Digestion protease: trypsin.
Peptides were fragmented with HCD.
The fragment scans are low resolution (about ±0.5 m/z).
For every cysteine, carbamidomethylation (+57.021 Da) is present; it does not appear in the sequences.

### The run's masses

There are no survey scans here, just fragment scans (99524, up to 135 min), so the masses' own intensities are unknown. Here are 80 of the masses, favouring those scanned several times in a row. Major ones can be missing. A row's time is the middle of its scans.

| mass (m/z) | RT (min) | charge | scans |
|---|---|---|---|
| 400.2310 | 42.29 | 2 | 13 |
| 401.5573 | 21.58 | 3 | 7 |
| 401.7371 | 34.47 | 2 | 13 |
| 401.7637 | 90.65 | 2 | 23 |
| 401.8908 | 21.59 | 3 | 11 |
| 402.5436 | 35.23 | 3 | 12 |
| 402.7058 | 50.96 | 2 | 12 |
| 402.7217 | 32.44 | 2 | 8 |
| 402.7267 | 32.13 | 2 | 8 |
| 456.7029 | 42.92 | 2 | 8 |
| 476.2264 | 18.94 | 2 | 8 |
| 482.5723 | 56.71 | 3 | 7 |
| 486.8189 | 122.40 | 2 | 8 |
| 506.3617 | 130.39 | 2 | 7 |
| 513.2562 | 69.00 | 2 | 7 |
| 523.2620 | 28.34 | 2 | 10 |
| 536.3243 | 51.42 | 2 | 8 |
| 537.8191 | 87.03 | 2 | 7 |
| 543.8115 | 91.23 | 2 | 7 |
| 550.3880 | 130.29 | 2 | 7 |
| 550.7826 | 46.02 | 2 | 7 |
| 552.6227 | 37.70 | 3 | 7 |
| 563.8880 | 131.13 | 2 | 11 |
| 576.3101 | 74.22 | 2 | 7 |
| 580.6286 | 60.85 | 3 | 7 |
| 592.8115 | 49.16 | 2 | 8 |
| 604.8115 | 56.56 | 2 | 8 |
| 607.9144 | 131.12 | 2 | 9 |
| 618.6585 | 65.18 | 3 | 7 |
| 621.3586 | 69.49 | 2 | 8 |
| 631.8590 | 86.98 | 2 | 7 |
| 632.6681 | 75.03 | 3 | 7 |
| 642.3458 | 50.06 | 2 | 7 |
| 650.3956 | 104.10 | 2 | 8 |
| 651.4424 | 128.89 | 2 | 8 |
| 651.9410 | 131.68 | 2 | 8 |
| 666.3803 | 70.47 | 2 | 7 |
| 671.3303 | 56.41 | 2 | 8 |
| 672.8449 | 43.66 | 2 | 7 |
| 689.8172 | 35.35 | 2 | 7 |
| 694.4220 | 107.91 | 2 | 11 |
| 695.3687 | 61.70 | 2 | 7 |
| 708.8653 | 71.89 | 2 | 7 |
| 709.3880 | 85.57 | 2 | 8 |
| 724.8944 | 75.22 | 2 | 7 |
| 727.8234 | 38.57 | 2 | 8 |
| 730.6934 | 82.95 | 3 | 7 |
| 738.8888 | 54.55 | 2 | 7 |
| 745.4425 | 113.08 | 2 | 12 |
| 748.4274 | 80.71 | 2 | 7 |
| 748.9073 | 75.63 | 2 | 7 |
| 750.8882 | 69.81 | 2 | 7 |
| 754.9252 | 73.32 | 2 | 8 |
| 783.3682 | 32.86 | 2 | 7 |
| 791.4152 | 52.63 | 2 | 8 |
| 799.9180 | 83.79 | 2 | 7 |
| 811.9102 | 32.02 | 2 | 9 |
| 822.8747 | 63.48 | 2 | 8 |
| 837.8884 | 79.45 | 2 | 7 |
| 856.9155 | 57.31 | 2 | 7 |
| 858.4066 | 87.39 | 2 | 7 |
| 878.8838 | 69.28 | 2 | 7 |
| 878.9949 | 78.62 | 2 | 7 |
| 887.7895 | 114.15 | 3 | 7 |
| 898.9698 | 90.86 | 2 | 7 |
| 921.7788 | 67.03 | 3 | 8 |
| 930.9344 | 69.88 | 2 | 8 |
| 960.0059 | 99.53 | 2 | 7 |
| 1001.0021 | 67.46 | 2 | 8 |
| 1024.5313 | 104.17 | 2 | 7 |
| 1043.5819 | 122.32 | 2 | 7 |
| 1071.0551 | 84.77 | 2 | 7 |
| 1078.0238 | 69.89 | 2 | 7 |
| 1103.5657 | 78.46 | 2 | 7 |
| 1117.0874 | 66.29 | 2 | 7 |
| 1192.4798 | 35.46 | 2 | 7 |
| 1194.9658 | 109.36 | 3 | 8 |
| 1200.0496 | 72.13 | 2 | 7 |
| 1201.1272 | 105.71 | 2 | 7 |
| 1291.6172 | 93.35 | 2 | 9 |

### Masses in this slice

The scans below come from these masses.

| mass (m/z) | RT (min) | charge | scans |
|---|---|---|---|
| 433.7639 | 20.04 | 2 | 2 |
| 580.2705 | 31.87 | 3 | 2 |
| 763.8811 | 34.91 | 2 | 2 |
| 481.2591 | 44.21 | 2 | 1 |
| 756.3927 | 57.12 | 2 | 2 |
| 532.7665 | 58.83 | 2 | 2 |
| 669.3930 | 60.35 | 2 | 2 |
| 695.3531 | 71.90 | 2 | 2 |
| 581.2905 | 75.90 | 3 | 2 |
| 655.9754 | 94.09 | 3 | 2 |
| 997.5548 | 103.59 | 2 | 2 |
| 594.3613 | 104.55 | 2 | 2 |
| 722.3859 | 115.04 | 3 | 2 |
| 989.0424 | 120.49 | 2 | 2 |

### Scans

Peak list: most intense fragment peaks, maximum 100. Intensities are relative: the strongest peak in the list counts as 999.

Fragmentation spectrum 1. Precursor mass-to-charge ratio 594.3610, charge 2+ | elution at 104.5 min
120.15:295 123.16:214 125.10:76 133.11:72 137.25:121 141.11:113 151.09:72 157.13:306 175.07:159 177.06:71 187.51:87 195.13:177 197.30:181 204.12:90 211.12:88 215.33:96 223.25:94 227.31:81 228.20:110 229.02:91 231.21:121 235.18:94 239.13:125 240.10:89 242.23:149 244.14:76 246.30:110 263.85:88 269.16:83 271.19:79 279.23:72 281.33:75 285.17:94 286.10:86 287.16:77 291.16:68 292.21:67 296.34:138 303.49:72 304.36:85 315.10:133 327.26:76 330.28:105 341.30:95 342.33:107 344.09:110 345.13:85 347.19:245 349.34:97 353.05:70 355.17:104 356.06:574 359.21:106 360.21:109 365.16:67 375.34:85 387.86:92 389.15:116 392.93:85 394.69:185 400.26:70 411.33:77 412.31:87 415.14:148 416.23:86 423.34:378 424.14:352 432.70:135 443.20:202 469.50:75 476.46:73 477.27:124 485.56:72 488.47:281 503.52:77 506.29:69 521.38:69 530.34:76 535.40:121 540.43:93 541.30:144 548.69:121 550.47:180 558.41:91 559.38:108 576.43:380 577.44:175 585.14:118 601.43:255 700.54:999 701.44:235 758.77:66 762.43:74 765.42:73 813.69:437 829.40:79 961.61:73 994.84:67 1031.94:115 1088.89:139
Potential peptides:
* VGAFIVLEALR	99%
What each peak is: immonium F (120.15), b2 (157.13), y1 (175.07), b3 (228.20), y2-NH3 (271.19), y3-H2O (341.30), y3 (359.21), b4 (375.34), y4 or b5 (488.47), y5 (601.43), y6 (700.54), y6 M+1 (701.44), y7 (813.69), b8 (829.40), y10 (1088.89)

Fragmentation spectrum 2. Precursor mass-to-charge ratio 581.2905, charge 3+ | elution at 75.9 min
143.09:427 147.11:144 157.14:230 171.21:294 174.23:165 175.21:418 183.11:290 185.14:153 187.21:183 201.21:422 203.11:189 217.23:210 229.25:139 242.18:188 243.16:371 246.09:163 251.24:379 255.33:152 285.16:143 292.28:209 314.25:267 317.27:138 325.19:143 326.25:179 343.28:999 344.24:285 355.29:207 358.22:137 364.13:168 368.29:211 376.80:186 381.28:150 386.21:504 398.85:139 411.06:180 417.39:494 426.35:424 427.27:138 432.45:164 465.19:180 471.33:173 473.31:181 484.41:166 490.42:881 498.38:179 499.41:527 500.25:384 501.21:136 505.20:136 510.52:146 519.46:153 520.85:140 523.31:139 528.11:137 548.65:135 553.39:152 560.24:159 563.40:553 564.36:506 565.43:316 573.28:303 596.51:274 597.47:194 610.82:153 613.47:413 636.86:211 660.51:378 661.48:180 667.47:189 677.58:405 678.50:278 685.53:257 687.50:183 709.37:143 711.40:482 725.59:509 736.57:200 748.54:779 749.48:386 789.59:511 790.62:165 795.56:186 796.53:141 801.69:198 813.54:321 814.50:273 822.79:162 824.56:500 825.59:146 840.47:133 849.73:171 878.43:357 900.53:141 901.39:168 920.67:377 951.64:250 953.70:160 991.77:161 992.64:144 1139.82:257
Potential peptides:
* FTHLPDIEEGLM(+15.99)PAR	99%
What each peak is: y1 (175.21), y2-NH3 (229.25), y3-NH3 (326.25), y3 (343.28), b3-H2O (368.29), b3 (386.21), y4-NH3 (473.31), y4 (490.42), b4 (499.41), b5 (596.51), y6 (660.51), y6 M+1 (661.48), b6 (711.40), y7 (789.59), y7 M+1 (790.62), b7 (824.56), b7 M+1 (825.59)

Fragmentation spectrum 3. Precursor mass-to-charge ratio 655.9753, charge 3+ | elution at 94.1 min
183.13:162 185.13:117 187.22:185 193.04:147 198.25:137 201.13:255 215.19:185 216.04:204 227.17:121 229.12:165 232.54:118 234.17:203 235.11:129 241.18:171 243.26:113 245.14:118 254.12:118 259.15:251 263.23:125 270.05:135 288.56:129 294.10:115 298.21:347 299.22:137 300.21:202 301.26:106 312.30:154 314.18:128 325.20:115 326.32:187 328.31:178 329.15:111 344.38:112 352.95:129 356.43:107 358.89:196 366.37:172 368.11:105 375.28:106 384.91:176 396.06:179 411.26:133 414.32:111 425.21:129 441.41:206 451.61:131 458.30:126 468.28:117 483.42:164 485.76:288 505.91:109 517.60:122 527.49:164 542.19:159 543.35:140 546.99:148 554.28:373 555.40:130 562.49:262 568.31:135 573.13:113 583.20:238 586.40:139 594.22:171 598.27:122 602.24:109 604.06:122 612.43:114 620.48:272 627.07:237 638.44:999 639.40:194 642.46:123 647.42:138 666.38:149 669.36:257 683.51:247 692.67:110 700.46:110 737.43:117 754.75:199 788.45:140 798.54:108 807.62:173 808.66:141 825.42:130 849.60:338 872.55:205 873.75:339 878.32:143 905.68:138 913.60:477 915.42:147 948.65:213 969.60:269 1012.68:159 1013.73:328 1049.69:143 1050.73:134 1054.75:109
Potential peptides:
* QQLIEAAAEVDEDLM(+15.99)M(+15.99)K	95%
What each peak is: y3 (441.41), b4 (483.42), b10^2+ (527.49), y4 (554.28), y4 M+1 (555.40), b5 (612.43), y11^2+ (642.46), y5 (669.36), b6 (683.51), y6 (798.54), y7 (913.60), y8 (1012.68)

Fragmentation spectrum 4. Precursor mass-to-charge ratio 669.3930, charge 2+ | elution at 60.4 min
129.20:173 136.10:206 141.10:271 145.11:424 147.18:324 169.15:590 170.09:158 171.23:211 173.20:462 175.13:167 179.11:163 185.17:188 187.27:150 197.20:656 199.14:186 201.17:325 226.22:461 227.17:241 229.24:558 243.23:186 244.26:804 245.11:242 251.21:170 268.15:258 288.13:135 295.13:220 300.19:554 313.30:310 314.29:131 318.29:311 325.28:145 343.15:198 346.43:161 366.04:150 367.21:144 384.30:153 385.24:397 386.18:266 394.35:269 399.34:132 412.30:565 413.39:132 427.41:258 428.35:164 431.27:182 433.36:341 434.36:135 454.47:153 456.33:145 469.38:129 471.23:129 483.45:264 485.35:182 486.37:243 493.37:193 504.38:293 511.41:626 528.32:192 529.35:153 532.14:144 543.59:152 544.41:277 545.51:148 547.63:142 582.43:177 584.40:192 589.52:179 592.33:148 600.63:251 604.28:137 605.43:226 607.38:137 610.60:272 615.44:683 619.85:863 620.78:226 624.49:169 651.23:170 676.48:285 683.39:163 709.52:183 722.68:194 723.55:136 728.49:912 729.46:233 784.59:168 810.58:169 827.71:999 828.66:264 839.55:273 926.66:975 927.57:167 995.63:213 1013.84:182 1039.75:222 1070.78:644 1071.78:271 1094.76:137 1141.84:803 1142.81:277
Potential peptides:
* AVLENQLAIAAPK	55%
What each peak is: y1 (147.18), b2 (171.23), y2-H2O (226.22), y2 (244.26), y11^2+ (584.40), y7 (683.39), b8 (839.55), b11 (1094.76)

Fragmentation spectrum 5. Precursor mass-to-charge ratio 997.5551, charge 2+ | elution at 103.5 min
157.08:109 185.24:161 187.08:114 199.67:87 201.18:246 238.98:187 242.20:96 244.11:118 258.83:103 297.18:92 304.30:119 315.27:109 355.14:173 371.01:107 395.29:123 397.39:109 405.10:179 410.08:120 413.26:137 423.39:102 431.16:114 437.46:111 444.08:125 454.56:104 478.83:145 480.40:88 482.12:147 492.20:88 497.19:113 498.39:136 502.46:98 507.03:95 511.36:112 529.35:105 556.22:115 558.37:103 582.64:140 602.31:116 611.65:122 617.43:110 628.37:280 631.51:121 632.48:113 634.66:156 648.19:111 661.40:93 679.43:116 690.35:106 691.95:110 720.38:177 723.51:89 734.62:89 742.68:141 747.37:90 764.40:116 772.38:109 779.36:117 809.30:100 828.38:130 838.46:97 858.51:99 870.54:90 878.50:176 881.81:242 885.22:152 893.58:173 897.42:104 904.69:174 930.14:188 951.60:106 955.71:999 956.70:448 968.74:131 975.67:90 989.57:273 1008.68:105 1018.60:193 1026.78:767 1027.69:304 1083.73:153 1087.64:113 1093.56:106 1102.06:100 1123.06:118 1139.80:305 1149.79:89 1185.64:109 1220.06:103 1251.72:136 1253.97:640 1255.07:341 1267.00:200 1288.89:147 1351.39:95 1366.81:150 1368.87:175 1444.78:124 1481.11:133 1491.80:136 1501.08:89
Potential peptides:
* QSVAELLNIAPGAVLNTQR	90%
What each peak is: b3-H2O (297.18), b3 (315.27), b5-NH3 (498.39), b6 (628.37), y5 (631.51), b7-H2O (723.51), b8-NH3 (838.46), y8 (858.51), b9-NH3 (951.60), y9 (955.71), y9 M+1 (956.70), b9 (968.74), y10 (1026.78), y10 M+1 (1027.69), y11 (1139.80), y12 (1253.97), y12 M+1 (1255.07), y13 (1366.81)

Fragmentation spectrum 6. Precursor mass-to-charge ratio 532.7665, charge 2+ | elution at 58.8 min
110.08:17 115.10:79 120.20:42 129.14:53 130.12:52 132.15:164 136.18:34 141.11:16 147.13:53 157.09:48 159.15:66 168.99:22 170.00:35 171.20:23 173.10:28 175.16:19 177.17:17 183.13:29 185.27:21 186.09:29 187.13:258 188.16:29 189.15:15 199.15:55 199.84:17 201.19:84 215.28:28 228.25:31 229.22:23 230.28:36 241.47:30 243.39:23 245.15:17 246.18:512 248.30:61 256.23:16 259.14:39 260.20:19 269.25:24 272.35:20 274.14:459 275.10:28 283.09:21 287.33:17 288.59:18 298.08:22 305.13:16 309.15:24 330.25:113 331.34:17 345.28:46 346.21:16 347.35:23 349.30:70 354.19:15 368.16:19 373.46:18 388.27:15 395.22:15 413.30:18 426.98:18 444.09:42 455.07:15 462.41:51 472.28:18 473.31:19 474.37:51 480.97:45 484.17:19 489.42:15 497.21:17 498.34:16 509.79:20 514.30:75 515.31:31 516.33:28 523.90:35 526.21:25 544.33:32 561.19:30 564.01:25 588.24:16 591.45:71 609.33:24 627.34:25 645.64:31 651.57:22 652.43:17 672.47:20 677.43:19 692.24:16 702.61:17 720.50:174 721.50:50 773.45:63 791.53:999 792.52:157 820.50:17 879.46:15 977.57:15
Potential peptides:
* SWAEELTTK	99%
What each peak is: y1 (147.13), immonium W (159.15), y2-H2O (230.28), a2 (246.18), y2 (248.30), b2 (274.14), b3 (345.28), y3 (349.30), y4 (462.41), b4 (474.37), y5 (591.45), y6 (720.50), y6 M+1 (721.50), y7-H2O (773.45), y7 (791.53), y7 M+1 (792.52)

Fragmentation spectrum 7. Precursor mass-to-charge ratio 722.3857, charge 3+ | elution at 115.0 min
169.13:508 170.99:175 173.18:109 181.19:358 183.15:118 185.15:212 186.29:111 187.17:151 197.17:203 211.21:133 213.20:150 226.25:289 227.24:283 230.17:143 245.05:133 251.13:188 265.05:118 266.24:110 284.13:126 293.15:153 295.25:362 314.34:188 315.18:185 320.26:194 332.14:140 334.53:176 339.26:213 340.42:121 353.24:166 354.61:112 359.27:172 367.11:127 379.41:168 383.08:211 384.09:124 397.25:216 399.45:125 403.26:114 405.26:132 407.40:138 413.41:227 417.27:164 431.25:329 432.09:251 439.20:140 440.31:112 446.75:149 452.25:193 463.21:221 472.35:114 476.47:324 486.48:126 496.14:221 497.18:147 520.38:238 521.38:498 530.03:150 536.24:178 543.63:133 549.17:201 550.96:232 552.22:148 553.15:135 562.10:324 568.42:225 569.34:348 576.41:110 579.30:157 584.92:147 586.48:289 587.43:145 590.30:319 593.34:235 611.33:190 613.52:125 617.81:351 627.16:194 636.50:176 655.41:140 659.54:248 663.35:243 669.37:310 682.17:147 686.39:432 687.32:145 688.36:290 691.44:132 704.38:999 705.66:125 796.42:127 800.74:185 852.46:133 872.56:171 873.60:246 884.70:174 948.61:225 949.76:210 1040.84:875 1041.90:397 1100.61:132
Potential peptides: no confident match

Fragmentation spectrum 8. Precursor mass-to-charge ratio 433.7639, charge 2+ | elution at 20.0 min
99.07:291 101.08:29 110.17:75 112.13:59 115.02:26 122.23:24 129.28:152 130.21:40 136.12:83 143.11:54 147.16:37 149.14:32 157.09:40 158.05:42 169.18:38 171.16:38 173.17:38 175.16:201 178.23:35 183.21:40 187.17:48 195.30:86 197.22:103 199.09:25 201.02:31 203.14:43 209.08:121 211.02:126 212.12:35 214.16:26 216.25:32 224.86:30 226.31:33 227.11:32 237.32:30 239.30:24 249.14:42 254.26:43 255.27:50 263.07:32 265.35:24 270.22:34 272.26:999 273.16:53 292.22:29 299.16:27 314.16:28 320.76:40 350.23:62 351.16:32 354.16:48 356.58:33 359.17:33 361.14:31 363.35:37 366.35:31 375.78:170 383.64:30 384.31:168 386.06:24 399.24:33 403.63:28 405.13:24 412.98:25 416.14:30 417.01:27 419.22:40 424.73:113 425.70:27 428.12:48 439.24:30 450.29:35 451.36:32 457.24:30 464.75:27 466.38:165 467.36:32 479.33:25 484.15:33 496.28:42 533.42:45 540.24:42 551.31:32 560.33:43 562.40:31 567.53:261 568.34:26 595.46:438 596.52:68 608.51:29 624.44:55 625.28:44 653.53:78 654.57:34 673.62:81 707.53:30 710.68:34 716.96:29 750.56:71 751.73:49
Potential peptides:
* VPLREPR	95%
What each peak is: a2 (169.18), y1 (175.16), b2 (197.22), y2-H2O (254.26), y2-NH3 (255.27), y2 (272.26), y3-NH3 or y6^2+ (384.31), p-H2O^2+ (424.73), b4 (466.38), b4 M+1 (467.36), b5 (595.46), b5 M+1 (596.52)

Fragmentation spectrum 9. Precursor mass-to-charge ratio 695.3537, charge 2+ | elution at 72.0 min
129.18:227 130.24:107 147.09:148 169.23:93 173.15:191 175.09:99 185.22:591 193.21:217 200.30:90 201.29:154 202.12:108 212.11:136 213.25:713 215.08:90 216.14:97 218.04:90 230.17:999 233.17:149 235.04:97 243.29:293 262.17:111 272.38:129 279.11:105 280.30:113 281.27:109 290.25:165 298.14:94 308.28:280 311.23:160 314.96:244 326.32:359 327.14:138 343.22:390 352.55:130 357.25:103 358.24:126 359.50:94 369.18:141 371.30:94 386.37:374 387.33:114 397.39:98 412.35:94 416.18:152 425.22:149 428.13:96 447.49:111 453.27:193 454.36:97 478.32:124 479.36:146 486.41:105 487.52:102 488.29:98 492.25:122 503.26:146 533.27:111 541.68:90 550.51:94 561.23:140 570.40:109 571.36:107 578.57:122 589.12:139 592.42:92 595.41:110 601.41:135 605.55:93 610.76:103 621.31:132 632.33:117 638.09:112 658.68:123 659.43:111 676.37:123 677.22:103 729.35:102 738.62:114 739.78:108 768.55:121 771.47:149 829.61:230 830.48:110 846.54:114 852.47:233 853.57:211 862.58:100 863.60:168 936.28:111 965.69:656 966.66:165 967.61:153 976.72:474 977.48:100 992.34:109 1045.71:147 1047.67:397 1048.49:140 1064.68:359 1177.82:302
Potential peptides:
* DNLAFDLNTPAAK	99%
What each peak is: y1-H2O (129.18), y1 (147.09), b2-H2O (212.11), b2-NH3 (213.25), b2 (230.17), b3-NH3 (326.32), b3 (343.22), y4 (386.37), y4 M+1 (387.33), b5 (561.23), y6 (601.41), y12^2+ (638.09), b6 (676.37), b7-H2O (771.47), y8 (829.61), y8 M+1 (830.48), y9 (976.72), y10 (1047.67), y10 M+1 (1048.49)

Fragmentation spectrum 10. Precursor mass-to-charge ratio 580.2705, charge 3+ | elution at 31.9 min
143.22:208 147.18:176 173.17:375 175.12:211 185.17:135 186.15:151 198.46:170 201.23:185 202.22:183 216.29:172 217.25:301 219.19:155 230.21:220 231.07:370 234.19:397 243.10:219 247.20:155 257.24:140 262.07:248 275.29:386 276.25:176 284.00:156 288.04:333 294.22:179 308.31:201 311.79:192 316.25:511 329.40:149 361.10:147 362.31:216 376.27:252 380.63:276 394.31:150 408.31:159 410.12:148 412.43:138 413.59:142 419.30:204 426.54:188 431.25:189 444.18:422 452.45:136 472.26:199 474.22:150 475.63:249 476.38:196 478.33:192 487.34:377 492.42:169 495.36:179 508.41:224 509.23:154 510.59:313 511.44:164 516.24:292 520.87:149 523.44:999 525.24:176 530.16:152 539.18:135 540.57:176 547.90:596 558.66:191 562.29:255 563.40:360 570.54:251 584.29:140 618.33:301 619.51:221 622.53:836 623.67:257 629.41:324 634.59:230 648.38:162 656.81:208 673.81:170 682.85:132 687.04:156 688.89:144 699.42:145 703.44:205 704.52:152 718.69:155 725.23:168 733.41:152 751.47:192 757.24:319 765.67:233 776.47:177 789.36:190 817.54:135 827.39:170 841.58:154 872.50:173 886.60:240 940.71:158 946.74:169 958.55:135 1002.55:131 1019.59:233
Potential peptides:
* KTVDM(+15.99)ES(+79.97)TEVFTKK	95%
What each peak is: y1 (147.18), b2 (230.21), y2 (275.29), b3 (329.40), y3 (376.27), b7^2+ or b4 (444.18), y8^2+ or b9-H3PO4^2+ (510.59), y4 (523.44), p-H3PO4^3+ (547.90), y5 (622.53), y5 M+1 (623.67), y10^2+ (648.38), y6 (751.47), y8 (1019.59)

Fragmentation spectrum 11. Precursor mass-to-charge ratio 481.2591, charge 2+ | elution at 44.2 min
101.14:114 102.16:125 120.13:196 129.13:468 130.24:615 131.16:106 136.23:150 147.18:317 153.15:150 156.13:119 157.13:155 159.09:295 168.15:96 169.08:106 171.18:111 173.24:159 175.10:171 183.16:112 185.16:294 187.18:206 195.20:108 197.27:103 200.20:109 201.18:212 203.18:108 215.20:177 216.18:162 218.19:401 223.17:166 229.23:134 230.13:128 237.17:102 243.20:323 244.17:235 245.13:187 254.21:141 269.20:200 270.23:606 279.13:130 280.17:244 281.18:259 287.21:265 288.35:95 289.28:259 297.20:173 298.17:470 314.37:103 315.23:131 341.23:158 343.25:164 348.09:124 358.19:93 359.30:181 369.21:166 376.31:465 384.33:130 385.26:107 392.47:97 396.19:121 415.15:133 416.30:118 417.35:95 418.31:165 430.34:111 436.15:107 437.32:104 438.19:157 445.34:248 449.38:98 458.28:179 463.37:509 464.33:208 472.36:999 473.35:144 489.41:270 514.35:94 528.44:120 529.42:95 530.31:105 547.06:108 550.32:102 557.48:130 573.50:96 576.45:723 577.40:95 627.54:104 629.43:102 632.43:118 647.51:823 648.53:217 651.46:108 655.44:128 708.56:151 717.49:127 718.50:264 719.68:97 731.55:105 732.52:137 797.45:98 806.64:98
Potential peptides:
* QWASLSAAK	99%
What each peak is: a1 (101.14), y1-H2O (129.13), y1 (147.18), immonium W (159.09), y2-H2O (200.20), y2-NH3 (201.18), y2 (218.19), a2 (287.21), y3 (289.28), b2-H2O (297.20), b2-NH3 (298.17), b2 (315.23), b3-NH3 (369.21), y4 (376.31), p-H2O^2+ (472.36), y5 (489.41), y6 (576.45), y6 M+1 (577.40), y7 (647.51), y7 M+1 (648.53), b6-H2O (655.44), b8-H2O (797.45)

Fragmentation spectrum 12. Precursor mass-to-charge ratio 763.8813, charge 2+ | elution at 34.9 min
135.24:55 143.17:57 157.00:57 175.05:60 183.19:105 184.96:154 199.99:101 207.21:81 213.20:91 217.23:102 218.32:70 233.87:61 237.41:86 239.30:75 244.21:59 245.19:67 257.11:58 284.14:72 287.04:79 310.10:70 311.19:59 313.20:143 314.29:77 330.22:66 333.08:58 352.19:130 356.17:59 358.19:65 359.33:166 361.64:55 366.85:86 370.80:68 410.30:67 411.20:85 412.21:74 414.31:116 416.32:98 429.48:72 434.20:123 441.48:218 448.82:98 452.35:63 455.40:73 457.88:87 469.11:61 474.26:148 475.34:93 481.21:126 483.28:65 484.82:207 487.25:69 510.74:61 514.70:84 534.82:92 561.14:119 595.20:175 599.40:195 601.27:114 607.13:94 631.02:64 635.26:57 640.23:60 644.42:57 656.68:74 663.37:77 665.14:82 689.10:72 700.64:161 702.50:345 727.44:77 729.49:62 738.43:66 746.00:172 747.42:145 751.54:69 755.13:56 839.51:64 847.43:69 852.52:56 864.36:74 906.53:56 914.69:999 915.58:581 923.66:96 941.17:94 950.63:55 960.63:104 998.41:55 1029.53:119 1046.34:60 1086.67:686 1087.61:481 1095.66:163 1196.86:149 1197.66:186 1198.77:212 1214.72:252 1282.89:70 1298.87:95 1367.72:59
Potential peptides:
* IAQQGDPDTNAGLAR	99%
What each peak is: y1 (175.05), b3 (313.20), y3 (359.33), y4 (416.32), b4 (441.48), y9^2+ (457.88), b5-NH3 (481.21), y5 (487.25), y6 (601.27), y7 (702.50), p-H2O^2+ (755.13), y9 (914.69), y9 M+1 (915.58), y10 (1029.53), y11 (1086.67), y11 M+1 (1087.61), y12-NH3 (1197.66), y12 (1214.72)

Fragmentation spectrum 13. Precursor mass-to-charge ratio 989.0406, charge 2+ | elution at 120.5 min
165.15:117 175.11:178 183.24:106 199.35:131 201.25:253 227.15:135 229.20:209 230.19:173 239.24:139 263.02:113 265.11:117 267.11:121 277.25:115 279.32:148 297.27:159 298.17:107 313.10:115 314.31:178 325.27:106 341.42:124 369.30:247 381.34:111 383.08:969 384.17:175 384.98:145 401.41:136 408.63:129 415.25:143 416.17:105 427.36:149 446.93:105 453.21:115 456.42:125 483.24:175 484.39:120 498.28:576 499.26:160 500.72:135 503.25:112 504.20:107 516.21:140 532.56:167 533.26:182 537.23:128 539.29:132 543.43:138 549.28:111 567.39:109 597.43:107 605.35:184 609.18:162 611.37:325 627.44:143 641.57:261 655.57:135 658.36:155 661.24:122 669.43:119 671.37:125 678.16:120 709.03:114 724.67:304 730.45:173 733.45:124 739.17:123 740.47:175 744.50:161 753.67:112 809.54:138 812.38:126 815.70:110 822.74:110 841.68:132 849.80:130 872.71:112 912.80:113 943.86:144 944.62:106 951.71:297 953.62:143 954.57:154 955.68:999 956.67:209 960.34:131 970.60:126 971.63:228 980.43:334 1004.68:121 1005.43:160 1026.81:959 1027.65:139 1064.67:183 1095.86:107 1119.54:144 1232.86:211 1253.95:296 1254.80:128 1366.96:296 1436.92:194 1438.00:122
Against scan 5, this peptide measures about 17.03 Da lighter. Shared peaks include scan 5's y9, y10, y12 and y13. Moved by the same mass: scan 5's b6 to 611.37, b9 to 951.71.
Potential peptides:
* (-17.03)-QSVAELLNIAPGAVLNTQR	99%
What each peak is: y1 (175.11), b2 (199.35), a4 (341.42), b4 (369.30), b5 (498.28), b5 M+1 (499.26), b6 (611.37), b7 (724.67), y6 (730.45), b9 (951.71), y9 (955.68), y9 M+1 (956.67), p-H2O^2+ (980.43), b10-H2O (1004.68), y10 (1026.81), y10 M+1 (1027.65), y12 (1253.95), y12 M+1 (1254.80), y13 (1366.96)

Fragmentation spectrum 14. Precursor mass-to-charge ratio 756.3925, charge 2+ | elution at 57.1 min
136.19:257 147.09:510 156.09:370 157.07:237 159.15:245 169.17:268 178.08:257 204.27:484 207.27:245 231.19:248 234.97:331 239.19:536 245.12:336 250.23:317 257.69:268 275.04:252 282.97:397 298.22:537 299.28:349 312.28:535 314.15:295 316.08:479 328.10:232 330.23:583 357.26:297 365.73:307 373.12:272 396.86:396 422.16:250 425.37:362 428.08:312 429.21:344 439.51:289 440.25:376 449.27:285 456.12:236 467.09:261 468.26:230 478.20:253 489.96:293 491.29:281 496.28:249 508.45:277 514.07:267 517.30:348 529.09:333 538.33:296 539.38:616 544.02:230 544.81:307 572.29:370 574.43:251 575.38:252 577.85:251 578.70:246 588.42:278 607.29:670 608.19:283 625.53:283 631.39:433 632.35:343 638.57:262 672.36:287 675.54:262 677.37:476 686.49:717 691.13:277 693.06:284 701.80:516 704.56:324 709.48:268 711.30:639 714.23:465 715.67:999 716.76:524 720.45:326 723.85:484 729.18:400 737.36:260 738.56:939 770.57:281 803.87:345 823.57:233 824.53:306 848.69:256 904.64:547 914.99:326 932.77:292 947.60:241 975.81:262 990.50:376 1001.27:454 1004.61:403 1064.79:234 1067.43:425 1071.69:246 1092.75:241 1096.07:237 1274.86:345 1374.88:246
Potential peptides:
* HTVEVM(+15.99)IPEAEIK	90%
What each peak is: y1 (147.09), b2 (239.19), b4-H2O (449.27), b4 (467.09), a5 (538.33), y6 (686.49), y12 (1374.88)

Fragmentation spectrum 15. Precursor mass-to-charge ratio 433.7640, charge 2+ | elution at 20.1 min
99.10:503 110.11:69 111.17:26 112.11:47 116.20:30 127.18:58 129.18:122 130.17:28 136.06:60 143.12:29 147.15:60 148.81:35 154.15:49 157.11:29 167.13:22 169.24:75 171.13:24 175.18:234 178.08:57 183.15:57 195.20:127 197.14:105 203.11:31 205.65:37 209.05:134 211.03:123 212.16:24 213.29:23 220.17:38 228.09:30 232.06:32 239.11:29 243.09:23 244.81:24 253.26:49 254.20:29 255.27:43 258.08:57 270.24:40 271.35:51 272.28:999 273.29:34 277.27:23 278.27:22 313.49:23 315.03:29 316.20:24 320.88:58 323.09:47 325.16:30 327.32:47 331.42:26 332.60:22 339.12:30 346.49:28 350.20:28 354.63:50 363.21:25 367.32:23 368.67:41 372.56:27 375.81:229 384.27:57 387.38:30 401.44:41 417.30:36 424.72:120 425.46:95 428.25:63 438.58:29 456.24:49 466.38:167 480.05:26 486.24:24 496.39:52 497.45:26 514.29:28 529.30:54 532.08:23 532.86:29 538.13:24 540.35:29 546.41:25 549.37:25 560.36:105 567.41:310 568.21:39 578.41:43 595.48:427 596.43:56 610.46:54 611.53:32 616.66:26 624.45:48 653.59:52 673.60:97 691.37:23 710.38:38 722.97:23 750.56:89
Same precursor as scan 8 and at about the same time. Recurring here: scan 8's b2, b4, b5, y1 and y2.
Potential peptides:
* VPLREPR	95%
What each peak is: a2 (169.24), y1 (175.18), b2 (197.14), y2 (272.28), p-H2O^2+ (424.72), b4 (466.38), y4-NH3 (540.35), a5 (567.41), b5-NH3 (578.41), b5 (595.48), b5 M+1 (596.43), y6-NH3 (750.56)

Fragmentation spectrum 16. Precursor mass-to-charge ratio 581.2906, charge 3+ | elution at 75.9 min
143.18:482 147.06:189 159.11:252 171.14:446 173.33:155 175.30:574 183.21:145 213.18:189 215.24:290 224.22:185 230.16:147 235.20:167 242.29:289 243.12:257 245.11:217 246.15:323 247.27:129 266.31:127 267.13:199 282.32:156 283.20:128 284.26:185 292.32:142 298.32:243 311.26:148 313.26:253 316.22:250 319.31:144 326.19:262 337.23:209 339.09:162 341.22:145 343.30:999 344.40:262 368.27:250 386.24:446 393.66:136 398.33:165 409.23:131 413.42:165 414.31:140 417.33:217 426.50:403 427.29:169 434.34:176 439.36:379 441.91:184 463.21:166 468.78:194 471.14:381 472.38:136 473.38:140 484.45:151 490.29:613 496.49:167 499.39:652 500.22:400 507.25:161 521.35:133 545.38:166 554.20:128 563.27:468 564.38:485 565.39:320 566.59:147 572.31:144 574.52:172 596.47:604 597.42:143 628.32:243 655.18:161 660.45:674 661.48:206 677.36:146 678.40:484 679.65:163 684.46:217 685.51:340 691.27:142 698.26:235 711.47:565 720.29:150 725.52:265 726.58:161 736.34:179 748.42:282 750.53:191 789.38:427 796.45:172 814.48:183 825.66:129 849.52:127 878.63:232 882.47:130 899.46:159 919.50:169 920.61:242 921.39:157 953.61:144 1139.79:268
The same precursor as scan 2 and at about the same time. Shared peaks include that scan's b4, b5, b6, y1, y3, y4, y6 and y7.
Potential peptides:
* FTHLPDIEEGLM(+15.99)PAR	99%
What each peak is: y1 (175.30), y2 (246.15), y3 (343.30), b3-H2O (368.27), b3 (386.24), y4 (490.29), b4 (499.39), b5 (596.47), b5 M+1 (597.42), y6 (660.45), y6 M+1 (661.48), b6 (711.47), y7 (789.38), b8 (953.61)

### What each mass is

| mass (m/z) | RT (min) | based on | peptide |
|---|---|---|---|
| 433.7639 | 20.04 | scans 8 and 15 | VPLREPR |
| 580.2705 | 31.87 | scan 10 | KTVDM(+15.99)ES(+79.97)TEVFTKK |
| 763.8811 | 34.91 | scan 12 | IAQQGDPDTNAGLAR |
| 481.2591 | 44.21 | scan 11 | QWASLSAAK |
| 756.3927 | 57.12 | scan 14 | HTVEVM(+15.99)IPEAEIK |
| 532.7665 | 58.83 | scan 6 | SWAEELTTK |
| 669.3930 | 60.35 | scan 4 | AVLENQLAIAAPK (uncertain) |
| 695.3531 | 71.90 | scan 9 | DNLAFDLNTPAAK |
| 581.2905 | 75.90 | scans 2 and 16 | FTHLPDIEEGLM(+15.99)PAR |
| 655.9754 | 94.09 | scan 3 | QQLIEAAAEVDEDLM(+15.99)M(+15.99)K |
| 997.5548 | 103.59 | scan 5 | QSVAELLNIAPGAVLNTQR |
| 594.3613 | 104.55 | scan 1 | VGAFIVLEALR |
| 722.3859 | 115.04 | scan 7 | unassigned |
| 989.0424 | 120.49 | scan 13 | (-17.03)-QSVAELLNIAPGAVLNTQR |